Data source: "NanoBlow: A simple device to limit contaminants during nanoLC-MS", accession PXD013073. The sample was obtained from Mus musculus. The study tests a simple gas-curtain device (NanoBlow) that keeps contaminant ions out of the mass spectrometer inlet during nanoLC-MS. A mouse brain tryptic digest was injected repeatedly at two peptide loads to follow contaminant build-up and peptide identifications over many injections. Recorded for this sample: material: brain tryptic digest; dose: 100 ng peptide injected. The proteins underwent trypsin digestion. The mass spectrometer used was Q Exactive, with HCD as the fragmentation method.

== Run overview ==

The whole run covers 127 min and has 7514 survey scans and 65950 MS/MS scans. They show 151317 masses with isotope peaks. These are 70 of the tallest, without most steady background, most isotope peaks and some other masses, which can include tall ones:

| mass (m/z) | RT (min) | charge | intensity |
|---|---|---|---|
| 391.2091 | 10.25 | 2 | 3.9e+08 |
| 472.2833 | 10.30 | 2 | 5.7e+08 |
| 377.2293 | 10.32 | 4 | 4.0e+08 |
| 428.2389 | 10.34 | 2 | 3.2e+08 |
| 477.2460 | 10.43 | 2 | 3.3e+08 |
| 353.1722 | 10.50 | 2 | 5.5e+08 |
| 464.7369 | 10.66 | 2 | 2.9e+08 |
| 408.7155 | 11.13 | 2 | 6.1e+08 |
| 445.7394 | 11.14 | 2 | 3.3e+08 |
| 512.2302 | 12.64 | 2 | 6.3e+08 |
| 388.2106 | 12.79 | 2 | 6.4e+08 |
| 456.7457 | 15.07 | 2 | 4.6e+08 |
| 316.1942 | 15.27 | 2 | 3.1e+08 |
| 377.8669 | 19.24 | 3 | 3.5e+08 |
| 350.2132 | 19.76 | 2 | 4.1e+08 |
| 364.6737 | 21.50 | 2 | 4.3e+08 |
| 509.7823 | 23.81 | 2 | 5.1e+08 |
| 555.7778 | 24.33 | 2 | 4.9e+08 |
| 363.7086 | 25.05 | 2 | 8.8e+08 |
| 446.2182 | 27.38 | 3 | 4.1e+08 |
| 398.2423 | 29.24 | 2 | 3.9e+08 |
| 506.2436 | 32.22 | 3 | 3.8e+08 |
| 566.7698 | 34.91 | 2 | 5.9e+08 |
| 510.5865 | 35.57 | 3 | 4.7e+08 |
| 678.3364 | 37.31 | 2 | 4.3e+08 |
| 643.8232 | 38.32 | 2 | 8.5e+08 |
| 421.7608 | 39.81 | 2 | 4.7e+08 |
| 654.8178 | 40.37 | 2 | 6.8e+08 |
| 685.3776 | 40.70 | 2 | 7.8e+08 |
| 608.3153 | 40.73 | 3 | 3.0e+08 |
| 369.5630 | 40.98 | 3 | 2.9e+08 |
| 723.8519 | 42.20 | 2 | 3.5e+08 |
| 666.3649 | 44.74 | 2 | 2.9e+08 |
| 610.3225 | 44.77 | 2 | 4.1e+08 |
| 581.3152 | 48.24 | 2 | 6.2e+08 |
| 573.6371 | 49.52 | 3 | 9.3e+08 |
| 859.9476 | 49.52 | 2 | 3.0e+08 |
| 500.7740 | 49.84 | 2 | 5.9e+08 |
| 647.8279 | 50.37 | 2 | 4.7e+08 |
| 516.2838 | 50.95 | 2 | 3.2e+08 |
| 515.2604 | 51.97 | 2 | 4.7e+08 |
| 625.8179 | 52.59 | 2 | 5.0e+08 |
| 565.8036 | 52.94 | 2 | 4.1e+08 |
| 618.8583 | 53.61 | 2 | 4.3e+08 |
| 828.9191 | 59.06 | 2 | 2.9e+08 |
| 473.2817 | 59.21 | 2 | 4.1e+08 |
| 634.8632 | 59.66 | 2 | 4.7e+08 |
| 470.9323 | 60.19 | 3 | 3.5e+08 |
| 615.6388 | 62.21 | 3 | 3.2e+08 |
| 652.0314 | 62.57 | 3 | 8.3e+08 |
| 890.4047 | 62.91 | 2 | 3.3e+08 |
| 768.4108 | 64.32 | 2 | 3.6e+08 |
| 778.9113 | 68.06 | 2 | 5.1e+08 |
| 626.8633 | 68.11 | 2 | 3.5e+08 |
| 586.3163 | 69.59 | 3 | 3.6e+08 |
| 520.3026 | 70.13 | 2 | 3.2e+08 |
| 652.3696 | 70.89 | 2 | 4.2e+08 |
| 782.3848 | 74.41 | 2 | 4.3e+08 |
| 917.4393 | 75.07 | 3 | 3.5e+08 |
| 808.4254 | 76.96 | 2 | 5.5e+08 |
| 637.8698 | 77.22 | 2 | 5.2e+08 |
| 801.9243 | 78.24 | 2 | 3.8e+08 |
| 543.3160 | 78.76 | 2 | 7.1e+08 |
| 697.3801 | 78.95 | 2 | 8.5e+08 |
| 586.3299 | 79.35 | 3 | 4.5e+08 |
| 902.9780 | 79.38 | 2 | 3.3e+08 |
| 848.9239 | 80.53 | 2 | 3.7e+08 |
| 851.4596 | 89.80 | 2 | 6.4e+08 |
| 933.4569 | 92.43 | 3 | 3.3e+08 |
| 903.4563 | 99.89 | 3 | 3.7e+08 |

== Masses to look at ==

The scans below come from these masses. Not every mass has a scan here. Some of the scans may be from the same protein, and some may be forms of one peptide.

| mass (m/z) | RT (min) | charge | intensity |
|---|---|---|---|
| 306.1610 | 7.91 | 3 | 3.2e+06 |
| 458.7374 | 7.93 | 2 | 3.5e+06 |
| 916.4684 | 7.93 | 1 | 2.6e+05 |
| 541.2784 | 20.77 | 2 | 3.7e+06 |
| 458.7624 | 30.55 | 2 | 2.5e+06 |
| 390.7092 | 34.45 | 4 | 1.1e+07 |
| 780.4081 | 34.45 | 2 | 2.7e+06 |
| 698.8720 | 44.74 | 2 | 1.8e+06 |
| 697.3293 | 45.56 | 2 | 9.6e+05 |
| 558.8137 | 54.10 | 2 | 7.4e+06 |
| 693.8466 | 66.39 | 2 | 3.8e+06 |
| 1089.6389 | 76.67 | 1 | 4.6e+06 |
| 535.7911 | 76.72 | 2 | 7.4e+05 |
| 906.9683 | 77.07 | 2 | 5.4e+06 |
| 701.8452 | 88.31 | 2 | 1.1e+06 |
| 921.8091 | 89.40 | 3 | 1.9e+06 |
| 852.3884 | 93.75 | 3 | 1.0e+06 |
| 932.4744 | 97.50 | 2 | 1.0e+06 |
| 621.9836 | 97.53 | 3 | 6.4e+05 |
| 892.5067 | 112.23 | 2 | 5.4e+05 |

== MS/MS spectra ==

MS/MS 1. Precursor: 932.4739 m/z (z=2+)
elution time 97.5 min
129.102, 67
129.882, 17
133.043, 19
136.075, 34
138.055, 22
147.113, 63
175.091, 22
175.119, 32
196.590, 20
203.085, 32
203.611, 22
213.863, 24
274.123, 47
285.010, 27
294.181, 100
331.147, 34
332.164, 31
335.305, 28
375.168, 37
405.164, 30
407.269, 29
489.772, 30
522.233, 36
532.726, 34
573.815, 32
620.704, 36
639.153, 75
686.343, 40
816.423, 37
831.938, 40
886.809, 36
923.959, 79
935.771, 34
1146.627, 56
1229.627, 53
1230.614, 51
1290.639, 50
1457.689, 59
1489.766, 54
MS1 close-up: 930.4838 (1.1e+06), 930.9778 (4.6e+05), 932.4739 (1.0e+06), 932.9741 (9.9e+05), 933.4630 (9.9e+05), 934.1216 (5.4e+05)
First choice: MAATFIGNSTAIQELFK plus a sodium ion in place of a proton (+21.982 Da), site not determined
Certainty: 0.90
Peak assignments: 129.10 = y1-H2O+, 147.11 = y1+, 175.09 = a2+, 203.09 = b2+, 274.12 = b3+, 294.18 = y2+, 375.17 = b4+, 407.27 = y3+, 522.23 = b5+, 686.34 = y5+, 923.96 = precursor-NH3++, 1229.63 = y11+, 1457.69 = b14+, 1489.77 = y13+

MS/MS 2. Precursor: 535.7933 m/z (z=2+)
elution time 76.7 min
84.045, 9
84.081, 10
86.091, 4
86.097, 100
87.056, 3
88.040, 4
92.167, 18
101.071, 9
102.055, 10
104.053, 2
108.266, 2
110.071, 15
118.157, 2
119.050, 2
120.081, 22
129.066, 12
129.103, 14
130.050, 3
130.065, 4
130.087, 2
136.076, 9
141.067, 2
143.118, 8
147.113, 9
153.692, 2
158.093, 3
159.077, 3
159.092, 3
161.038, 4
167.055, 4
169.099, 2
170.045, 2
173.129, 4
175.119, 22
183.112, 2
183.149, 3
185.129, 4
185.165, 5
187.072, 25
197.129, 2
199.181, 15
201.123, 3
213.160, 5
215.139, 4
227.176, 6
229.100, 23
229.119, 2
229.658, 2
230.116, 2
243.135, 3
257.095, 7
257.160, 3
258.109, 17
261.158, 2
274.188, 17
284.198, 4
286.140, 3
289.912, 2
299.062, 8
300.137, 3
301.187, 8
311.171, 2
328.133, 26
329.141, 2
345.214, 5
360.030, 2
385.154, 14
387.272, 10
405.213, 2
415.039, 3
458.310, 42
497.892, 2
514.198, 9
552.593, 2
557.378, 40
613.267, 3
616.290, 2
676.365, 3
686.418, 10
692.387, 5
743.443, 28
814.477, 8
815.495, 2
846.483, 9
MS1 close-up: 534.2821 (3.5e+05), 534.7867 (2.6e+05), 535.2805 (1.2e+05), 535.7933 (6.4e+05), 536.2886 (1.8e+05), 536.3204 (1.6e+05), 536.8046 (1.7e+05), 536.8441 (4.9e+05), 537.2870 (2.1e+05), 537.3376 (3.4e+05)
First choice: C(+39.99)IAGEVAIVR
Certainty: 0.75
Peak assignments: 84.05 = imm(E-H2O), 86.10 = imm(L/I), 101.07 = int. AG-CO, 102.06 = imm(E), 129.07 = int. AG, 158.09 = y1-NH3+, 159.08 = int. GE-CO, 175.12 = y1+, 185.13 = int. IA, 185.17 = int. IV-CO, 187.07 = int. GE, 201.12 = int. EV-CO, 213.16 = int. IV, 229.10 = a2+, 229.12 = int. EV, 257.10 = b2+, 257.16 = y2-NH3+, 258.11 = int. AGE, 274.19 = y2+, 284.20 = int. VAI, 286.14 = int. GEV, 300.14 = a3+, 328.13 = b3+, 385.15 = b4+, 387.27 = y3+, 458.31 = y4+, 514.20 = b5+, 557.38 = y5+, 613.27 = b6+, 686.42 = y6+, 743.44 = y7+, 814.48 = y8+

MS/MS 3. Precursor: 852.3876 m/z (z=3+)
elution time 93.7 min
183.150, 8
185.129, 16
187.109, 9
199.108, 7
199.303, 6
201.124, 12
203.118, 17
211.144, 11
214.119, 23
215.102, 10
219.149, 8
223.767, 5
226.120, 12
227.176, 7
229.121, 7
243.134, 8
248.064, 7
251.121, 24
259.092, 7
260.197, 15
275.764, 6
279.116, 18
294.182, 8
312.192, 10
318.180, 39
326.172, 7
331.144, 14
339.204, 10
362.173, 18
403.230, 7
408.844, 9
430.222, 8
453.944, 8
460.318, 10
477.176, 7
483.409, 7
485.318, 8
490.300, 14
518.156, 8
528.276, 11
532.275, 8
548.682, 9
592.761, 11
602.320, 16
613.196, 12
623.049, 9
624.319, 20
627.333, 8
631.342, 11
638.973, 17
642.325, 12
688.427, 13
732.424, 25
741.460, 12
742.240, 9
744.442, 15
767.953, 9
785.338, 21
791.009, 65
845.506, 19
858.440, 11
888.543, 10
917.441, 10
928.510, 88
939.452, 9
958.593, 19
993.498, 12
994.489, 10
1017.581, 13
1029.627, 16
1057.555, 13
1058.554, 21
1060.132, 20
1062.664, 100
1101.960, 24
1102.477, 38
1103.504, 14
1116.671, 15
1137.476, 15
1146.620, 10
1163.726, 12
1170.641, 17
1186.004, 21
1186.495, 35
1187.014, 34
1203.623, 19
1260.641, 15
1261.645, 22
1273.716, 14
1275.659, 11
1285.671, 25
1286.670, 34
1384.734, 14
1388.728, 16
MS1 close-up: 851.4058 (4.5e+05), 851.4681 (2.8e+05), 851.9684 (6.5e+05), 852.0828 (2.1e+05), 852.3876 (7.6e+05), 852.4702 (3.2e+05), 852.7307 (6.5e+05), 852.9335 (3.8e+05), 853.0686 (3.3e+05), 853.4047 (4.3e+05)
First choice: AIPAGC(+57.02)GDEEEEEEESILDTVLK and a sodium ion in place of a proton (+21.982 Da), position not fixed by the fragments
Certainty: 0.40
Peak assignments: 185.13 = b2+, 260.20 = y2+, 460.32 = y4+, 688.43 = y6+, 791.01 = y21+++, 888.54 = y8+, 1017.58 = y9+, 1101.96 = y19++, 1137.48 = y20++, 1146.62 = y10+, 1186.00 = y21++, 1275.66 = y11+

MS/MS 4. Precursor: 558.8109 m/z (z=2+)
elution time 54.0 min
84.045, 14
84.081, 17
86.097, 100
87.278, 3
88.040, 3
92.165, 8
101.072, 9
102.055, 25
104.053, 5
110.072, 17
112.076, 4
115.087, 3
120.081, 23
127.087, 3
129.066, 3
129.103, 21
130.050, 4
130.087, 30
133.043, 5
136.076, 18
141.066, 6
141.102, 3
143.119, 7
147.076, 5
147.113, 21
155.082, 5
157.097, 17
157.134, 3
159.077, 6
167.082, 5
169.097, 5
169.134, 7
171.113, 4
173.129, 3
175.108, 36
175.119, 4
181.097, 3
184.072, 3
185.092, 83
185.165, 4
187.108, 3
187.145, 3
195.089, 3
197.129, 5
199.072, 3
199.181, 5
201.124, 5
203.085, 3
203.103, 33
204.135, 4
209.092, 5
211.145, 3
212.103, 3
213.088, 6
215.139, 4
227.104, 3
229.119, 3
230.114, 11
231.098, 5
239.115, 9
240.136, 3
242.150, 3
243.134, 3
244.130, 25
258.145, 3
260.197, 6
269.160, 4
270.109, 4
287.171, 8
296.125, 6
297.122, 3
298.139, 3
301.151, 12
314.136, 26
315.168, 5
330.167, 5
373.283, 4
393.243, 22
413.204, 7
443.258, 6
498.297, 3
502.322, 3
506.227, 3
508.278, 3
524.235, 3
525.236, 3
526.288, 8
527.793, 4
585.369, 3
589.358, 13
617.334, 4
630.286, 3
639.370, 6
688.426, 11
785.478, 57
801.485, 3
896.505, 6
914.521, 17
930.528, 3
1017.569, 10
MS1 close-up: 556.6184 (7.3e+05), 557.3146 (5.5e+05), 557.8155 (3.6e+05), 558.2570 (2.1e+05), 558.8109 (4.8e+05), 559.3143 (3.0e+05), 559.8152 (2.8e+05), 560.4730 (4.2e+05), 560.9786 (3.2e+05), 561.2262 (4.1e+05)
First choice: TTEPVSELLK
Certainty: 0.99
Peak assignments: 84.05 = imm(E-H2O), 84.08 = imm(K-NH3), 86.10 = imm(L/I), 102.06 = imm(E), 129.10 = y1-H2O+, 130.09 = y1-NH3+, 147.11 = y1+, 169.10 = int. VS-H2O, 169.13 = int. PV-CO, 175.11 = a2+, 185.09 = b2-H2O+, 187.11 = int. VS, 197.13 = int. PV, 203.10 = b2+, 209.09 = int. EP-H2O, 213.09 = int. TE-H2O, 215.14 = int. EL-CO, 227.10 = int. EP, 231.10 = int. TE, 243.13 = int. EL, 260.20 = y2+, 314.14 = b3-H2O+, 330.17 = int. SEL, 373.28 = y3+, 393.24 = y7++, 413.20 = int. EPVS, 502.32 = y4+, 526.29 = int. PVSEL, 589.36 = y5+, 639.37 = int. PVSELL, 688.43 = y6+, 785.48 = y7+, 896.51 = y8-H2O+, 914.52 = y8+

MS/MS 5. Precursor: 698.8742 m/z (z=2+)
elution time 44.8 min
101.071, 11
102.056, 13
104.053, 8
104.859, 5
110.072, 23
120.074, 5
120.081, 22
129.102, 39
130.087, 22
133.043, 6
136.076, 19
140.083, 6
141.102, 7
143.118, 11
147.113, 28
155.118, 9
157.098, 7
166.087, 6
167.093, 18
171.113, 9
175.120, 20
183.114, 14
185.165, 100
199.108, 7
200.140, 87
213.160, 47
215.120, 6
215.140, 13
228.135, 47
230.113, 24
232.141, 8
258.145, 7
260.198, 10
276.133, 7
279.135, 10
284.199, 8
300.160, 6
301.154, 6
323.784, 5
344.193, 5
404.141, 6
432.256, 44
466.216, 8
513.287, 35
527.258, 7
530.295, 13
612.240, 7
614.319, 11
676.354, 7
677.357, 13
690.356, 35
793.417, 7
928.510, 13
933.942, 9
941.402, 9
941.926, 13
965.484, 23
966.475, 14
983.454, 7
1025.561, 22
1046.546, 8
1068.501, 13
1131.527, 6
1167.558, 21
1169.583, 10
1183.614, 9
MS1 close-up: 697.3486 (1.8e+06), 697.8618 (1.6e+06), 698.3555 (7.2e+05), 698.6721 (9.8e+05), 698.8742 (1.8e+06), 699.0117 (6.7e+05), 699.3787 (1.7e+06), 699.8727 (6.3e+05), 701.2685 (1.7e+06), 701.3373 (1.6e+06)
First choice: unknown

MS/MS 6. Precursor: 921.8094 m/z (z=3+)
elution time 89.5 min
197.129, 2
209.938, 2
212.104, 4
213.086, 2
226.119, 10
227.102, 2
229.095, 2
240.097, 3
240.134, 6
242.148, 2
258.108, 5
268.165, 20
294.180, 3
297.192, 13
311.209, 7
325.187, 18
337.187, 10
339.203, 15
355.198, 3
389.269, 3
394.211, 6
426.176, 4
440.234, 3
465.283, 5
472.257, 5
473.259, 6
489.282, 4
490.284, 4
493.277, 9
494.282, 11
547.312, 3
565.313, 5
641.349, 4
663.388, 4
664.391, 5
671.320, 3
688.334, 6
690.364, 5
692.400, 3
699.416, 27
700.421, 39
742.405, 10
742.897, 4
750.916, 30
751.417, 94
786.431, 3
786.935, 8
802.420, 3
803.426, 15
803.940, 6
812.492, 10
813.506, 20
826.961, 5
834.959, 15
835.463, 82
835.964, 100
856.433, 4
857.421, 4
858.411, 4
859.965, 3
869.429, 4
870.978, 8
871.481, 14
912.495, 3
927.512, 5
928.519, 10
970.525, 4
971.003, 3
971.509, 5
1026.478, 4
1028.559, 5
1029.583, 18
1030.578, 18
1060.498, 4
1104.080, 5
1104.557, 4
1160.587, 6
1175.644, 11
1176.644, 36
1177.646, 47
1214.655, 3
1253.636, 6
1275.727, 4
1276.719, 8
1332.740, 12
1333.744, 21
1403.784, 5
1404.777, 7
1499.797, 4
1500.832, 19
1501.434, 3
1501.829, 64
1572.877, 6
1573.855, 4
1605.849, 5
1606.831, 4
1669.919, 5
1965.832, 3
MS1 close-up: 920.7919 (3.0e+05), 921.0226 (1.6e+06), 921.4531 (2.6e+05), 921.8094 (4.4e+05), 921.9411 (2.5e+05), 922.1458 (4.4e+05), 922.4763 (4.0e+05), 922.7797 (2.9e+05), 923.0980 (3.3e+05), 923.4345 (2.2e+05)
First choice: no peptide assigned

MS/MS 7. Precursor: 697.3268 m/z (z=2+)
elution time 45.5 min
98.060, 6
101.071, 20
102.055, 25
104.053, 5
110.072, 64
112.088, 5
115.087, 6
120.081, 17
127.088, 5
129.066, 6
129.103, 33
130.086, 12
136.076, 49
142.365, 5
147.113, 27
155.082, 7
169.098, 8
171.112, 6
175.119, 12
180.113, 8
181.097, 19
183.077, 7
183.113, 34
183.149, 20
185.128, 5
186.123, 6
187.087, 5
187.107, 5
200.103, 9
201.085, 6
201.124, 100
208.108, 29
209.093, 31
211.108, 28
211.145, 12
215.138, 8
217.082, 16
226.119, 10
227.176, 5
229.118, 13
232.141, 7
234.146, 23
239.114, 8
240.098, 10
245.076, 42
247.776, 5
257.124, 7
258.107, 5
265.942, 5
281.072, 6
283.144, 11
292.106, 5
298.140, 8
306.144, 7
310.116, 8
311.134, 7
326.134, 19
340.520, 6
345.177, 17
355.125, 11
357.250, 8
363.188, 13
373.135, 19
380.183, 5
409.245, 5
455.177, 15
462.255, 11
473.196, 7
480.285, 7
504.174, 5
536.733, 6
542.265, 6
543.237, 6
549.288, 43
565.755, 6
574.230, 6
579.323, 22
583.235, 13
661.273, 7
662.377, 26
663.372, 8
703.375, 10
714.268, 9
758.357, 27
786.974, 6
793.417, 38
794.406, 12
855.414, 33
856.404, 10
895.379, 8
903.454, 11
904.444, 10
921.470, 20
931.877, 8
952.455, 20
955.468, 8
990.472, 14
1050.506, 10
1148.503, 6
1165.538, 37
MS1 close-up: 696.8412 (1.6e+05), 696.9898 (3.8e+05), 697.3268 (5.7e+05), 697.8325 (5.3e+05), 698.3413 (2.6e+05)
First choice: EVDEQMLSVQ(+0.98)SK
Certainty: 0.99
Peak assignments: 101.07 = imm(Q), 102.06 = a1+, 104.05 = imm(M), 129.10 = y1-H2O+, 130.09 = y1-NH3+, 147.11 = y1+, 201.12 = a2+, 211.11 = b2-H2O+, 229.12 = b2+, 234.15 = y2+, 326.13 = b3-H2O+, 345.18 = y3-H2O+, 355.13 = int. DEQ-H2O, 363.19 = y3+, 373.14 = int. DEQ, 455.18 = b4-H2O+, 462.26 = y4+, 473.20 = b4+, 504.17 = int. DEQM, 549.29 = y5+, 583.24 = b5-H2O+, 662.38 = y6+, 714.27 = b6-H2O+, 793.42 = y7+, 903.45 = y8-H2O+, 904.44 = y8-NH3+, 921.47 = y8+, 1050.51 = y9+, 1148.50 = y10-NH3+, 1165.54 = y10+

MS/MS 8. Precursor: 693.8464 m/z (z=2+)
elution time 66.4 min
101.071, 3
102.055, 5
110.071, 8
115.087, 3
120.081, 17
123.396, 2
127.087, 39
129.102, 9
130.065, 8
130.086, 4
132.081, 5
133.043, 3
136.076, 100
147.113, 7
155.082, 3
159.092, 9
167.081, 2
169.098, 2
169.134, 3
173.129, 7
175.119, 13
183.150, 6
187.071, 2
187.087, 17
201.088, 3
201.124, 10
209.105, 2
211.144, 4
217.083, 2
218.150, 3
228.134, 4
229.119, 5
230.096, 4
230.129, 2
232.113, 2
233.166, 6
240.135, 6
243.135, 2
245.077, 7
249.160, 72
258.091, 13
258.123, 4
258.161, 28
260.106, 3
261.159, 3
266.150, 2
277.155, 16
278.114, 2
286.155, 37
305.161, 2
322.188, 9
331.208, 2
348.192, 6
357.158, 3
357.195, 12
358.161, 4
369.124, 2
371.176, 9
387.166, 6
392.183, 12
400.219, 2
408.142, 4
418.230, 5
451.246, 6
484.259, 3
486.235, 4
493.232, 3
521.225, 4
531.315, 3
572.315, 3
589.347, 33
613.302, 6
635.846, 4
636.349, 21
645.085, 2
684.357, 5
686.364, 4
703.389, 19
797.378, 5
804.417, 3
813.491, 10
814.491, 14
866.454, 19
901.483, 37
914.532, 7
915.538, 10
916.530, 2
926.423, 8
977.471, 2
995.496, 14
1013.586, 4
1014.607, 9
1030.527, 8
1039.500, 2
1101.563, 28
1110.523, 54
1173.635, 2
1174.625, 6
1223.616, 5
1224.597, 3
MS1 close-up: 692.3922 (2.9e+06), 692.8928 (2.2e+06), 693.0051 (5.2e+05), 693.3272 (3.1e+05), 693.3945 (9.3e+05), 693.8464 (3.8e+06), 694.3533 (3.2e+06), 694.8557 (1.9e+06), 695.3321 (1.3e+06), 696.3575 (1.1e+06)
First choice: YLDEYNPGIFR
Certainty: 0.99
Peak assignments: 102.06 = imm(E), 120.08 = imm(F), 127.09 = int. PG-CO, 136.08 = imm(Y), 155.08 = int. PG, 175.12 = y1+, 201.12 = int. LD-CO, 217.08 = int. DE-CO, 229.12 = int. LD, 233.17 = int. IF-CO, 245.08 = int. DE, 249.16 = a2+, 261.16 = int. IF, 277.16 = b2+, 278.11 = int. YN, 305.16 = y2-NH3+, 322.19 = y2+, 358.16 = int. LDE, 392.18 = b3+, 408.14 = int. DEY, 493.23 = a4+, 521.23 = b4+, 572.32 = y5-NH3+, 589.35 = y5+, 686.36 = y6-NH3+, 703.39 = y6+, 866.45 = y7+, 995.50 = y8+, 1110.52 = y9+, 1223.62 = y10+

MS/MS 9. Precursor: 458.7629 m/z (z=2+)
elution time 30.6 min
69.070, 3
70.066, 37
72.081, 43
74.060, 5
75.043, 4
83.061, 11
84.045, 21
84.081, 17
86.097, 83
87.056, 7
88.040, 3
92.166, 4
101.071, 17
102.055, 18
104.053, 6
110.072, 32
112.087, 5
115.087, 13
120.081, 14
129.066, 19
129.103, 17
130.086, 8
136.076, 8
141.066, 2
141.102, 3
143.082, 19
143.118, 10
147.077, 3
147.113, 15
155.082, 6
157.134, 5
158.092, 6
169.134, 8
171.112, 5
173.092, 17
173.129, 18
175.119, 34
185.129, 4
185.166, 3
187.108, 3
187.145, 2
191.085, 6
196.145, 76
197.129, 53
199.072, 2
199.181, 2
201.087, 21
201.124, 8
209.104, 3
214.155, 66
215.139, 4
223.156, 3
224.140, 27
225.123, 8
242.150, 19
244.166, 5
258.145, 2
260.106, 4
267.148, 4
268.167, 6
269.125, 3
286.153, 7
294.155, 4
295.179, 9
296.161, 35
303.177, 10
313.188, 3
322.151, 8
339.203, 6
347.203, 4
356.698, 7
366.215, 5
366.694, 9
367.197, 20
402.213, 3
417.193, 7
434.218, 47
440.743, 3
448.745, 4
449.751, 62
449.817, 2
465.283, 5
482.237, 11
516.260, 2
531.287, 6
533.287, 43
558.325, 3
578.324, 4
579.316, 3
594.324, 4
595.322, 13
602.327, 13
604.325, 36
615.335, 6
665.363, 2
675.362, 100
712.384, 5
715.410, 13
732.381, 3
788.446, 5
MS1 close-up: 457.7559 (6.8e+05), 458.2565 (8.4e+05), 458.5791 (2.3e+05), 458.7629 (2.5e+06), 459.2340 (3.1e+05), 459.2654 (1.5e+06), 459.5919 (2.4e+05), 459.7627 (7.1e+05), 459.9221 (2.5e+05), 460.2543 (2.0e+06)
First choice: QIAAVMQR
Certainty: 0.90
Peak assignments: 72.08 = imm(V), 84.05 = imm(Q-NH3), 86.10 = imm(L/I), 101.07 = a1+, 104.05 = imm(M), 112.09 = imm(R-NH3), 115.09 = int. AA-CO, 143.08 = int. AA, 143.12 = int. AV-CO, 157.13 = int. IA-CO, 158.09 = y1-NH3+, 171.11 = int. AV, 175.12 = y1+, 185.13 = int. IA, 214.16 = a2+, 224.14 = b2-H2O+, 225.12 = b2-NH3+, 242.15 = b2+, 260.11 = int. MQ, 267.15 = y4++, 286.15 = y2-NH3+, 294.16 = y5-NH3++, 295.18 = b3-H2O+, 296.16 = b3-NH3+, 303.18 = y2+, 313.19 = b3+, 366.22 = b4-H2O+, 367.20 = b4-NH3+, 417.19 = y3-NH3+, 434.22 = y3+, 449.75 = precursor-H2O++, 465.28 = b5-H2O+, 516.26 = y4-NH3+, 533.29 = y4+, 604.33 = y5+, 675.36 = y6+, 788.45 = y7+

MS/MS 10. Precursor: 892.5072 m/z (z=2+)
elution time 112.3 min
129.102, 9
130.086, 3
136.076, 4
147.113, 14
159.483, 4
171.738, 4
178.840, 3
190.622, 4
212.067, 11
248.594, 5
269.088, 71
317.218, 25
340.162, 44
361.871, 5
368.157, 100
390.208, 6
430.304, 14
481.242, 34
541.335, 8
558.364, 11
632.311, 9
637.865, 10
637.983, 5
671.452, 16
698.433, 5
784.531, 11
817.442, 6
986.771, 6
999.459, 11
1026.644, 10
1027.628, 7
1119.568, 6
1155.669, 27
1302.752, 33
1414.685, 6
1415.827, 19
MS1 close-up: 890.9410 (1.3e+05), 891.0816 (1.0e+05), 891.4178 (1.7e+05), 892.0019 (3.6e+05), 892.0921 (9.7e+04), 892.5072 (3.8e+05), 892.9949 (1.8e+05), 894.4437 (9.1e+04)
First choice: not identified

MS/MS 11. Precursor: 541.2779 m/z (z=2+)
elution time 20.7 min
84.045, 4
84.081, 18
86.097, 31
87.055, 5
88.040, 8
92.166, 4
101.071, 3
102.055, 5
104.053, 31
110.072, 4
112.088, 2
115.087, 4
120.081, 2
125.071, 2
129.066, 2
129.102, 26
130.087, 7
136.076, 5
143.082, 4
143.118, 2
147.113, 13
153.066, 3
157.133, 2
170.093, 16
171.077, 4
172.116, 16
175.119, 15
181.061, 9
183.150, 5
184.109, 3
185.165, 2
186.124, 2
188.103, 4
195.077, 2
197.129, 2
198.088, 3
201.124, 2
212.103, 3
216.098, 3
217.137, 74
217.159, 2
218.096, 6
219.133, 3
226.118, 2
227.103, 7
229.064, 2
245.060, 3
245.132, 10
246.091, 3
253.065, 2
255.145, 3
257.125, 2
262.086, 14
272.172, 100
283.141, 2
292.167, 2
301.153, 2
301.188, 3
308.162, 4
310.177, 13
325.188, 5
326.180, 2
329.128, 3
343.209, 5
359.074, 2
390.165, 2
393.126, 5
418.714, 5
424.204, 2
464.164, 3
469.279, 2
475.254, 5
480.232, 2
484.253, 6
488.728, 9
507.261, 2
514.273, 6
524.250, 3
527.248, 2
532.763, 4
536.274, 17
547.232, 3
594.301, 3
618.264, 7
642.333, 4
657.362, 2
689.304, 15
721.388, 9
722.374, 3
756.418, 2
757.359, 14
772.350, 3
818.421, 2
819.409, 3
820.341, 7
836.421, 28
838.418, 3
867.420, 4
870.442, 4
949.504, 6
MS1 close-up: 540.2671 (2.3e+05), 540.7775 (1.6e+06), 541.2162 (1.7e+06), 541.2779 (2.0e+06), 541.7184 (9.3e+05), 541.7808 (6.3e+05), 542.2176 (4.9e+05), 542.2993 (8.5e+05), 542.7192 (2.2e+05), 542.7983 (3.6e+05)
First choice: NPIDQGNPAR
Certainty: 0.95
Peak assignments: 84.05 = imm(Q-NH3), 86.10 = imm(L/I), 87.06 = a1+, 88.04 = imm(D), 101.07 = imm(Q), 112.09 = imm(R-NH3), 175.12 = y1+, 184.11 = a2+, 195.08 = b2-NH3+, 212.10 = b2+, 308.16 = b3-NH3+, 325.19 = b3+, 326.18 = y3-NH3+, 343.21 = y3+, 484.25 = y9++, 514.27 = y5+, 532.76 = precursor-NH3++, 642.33 = y6+, 757.36 = y7+, 870.44 = y8+
Likely co-fragmented peptide: NM(+15.99)MAAC(+57.02)DPR (2+, m/z 541.21): 262.09 = b2+, 272.17 = y2+, 393.13 = b3+, 464.16 = b4+, 547.23 = y4+, 618.26 = y5+, 689.30 = y6+, 820.34 = y7+

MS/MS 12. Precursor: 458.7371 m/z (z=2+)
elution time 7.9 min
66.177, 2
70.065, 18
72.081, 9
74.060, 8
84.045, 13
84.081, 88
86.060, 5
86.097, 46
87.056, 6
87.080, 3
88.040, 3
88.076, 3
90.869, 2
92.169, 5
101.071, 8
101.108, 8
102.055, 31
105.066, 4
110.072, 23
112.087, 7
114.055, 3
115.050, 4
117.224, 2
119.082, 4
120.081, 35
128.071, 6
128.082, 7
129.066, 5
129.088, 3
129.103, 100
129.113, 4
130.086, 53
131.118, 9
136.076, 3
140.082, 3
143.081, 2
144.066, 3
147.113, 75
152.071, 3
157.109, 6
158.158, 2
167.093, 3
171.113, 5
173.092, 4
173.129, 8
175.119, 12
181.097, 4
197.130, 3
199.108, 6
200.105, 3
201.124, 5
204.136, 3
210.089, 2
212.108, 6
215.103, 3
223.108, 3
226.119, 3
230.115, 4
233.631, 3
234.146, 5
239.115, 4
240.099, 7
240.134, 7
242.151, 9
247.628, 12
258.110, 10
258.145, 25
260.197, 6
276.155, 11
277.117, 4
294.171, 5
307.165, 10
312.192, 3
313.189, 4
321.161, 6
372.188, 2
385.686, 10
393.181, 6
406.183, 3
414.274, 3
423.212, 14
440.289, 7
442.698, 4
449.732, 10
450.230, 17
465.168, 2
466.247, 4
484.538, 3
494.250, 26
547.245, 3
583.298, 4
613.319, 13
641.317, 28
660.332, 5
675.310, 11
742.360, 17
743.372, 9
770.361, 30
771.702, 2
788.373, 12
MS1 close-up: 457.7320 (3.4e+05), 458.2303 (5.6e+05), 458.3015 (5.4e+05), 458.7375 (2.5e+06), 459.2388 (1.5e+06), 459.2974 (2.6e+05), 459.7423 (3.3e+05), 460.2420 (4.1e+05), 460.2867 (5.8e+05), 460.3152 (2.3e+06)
First choice: RHEAFEK
Certainty: 0.90
Peak assignments: 84.05 = imm(E-H2O), 84.08 = imm(K-NH3), 101.11 = imm(K), 102.06 = imm(E), 110.07 = imm(H), 112.09 = imm(R-NH3), 120.08 = imm(F), 129.10 = y1-H2O+, 129.11 = a1+, 130.09 = y1-NH3+, 147.11 = y1+, 239.12 = b4-NH3++, 247.63 = b4++, 258.15 = y2-H2O+, 276.16 = y2+, 294.17 = b2+, 321.16 = b5++, 385.69 = b6++, 406.18 = b3-NH3+, 423.21 = b3+, 449.73 = precursor-H2O++, 450.23 = precursor-NH3++, 494.25 = b4+, 613.32 = a5+, 641.32 = b5+, 742.36 = y6-H2O+, 770.36 = b6+

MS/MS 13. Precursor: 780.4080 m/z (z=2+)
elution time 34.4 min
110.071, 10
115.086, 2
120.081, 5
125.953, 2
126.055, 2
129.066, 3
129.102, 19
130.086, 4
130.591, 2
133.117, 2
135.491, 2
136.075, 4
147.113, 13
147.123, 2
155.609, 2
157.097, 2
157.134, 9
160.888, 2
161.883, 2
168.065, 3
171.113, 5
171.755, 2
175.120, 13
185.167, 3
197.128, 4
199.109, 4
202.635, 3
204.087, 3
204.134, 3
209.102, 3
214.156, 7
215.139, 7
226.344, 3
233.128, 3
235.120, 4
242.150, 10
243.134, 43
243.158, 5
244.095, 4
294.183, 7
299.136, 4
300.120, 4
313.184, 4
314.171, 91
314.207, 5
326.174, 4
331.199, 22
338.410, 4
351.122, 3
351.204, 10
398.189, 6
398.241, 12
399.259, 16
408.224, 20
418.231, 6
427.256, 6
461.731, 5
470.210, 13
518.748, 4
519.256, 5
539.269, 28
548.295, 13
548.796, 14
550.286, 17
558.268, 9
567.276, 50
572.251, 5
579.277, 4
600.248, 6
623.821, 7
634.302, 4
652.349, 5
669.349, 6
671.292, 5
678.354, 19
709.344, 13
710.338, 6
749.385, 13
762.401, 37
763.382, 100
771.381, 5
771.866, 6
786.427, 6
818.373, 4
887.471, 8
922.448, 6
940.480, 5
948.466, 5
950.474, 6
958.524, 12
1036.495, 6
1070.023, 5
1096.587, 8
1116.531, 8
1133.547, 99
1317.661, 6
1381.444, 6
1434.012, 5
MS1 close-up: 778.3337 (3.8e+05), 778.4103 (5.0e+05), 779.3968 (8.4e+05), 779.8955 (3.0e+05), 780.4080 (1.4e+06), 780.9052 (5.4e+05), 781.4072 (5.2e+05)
First choice: LEAIPNSGLDHTHR
Certainty: 0.99
Peak assignments: 110.07 = imm(H), 175.12 = y1+, 215.14 = a2+, 243.13 = b2+, 299.14 = int. PNS, 314.17 = b3+, 399.26 = a4+, 427.26 = b4+, 461.73 = y8++, 518.75 = y9++, 550.29 = y4+, 558.27 = y10-H2O++, 567.28 = y10++, 623.82 = y11++, 922.45 = y8+, 1036.50 = y9+, 1116.53 = y10-NH3+, 1133.55 = y10+, 1317.66 = y12+
Likely co-fragmented peptide: SDPYHATTGPLSPSK (2+, m/z 779.39): 147.11 = y1+, 300.12 = b3+, 331.20 = y3+, 418.23 = y4+, 958.52 = y10+

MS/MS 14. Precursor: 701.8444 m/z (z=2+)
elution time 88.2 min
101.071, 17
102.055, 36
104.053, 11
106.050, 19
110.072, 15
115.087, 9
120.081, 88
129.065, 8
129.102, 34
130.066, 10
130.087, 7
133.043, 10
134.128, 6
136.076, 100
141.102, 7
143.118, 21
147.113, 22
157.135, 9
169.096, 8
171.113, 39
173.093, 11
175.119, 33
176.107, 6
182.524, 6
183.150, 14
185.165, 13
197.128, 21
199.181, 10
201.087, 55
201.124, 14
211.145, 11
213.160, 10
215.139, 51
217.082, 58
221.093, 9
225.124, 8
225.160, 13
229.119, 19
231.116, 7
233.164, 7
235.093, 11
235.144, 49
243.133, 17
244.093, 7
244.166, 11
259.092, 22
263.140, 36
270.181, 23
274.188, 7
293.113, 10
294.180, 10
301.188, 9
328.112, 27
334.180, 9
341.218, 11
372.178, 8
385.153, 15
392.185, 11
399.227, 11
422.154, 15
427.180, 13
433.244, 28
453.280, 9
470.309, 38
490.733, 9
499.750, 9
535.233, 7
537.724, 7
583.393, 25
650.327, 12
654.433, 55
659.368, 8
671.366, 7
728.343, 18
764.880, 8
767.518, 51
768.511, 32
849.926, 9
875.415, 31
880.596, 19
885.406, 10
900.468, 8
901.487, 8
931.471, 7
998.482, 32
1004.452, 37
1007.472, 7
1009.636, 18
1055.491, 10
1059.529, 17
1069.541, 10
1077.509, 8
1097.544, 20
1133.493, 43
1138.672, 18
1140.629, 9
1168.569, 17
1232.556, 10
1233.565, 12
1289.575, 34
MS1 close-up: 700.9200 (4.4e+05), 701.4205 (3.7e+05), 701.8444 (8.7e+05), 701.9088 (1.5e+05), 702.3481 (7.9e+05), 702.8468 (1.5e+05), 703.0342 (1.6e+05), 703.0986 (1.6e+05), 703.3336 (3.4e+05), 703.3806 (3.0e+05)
First choice: not identified

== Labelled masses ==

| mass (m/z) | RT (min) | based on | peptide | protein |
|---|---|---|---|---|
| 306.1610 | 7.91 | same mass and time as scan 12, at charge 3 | RHEAFEK | Sptbn1 (or a close relative) |
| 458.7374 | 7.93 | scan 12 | RHEAFEK | Sptbn1 (or a close relative) |
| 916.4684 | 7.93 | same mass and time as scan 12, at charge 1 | RHEAFEK | Sptbn1 (or a close relative) |
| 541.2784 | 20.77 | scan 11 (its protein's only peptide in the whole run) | NPIDQGNPAR | Cnih2 (rests on one peptide) |
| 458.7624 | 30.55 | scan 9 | QIAAVMQR | Got1 |
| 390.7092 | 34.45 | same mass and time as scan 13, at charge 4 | LEAIPNSGLDHTHR | Slc44a1 |
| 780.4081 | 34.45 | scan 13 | LEAIPNSGLDHTHR | Slc44a1 |
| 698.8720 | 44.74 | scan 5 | not assigned | - |
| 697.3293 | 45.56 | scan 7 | EVDEQMLSVQ(+0.98)SK | Tubb4a |
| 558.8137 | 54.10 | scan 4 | TTEPVSELLK | Ctsd |
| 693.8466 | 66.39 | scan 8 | YLDEYNPGIFR | Dmxl2 |
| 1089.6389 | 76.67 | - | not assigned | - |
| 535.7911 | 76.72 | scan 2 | C(+39.99)IAGEVAIVR (uncertain) | Dmxl2, if the peptide is right |
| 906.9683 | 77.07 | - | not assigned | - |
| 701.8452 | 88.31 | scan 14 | not assigned | - |
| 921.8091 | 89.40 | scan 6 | not assigned | - |
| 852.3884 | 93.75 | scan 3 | AIPAGC(+57.02)GDEEEEEEESILDTVLK with a sodium ion in place of a proton (+21.982 Da); the site is not settled (only a guess) | Cplx2, if the peptide is right |
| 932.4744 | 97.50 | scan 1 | MAATFIGNSTAIQELFK and a sodium ion in place of a proton (+21.982 Da), position not fixed by the fragments | Tubb4a |
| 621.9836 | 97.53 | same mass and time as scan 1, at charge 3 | MAATFIGNSTAIQELFK and a sodium ion in place of a proton (+21.982 Da), position not fixed by the fragments | Tubb4a |
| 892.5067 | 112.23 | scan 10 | not assigned | - |

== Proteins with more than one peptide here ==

- Scans 1 and 7: 2 peptides of Tubulin beta-4A chain (Tubb4a, Q9D6F9). These scans cover residues 325-336 and 363-379 of its 444 residues.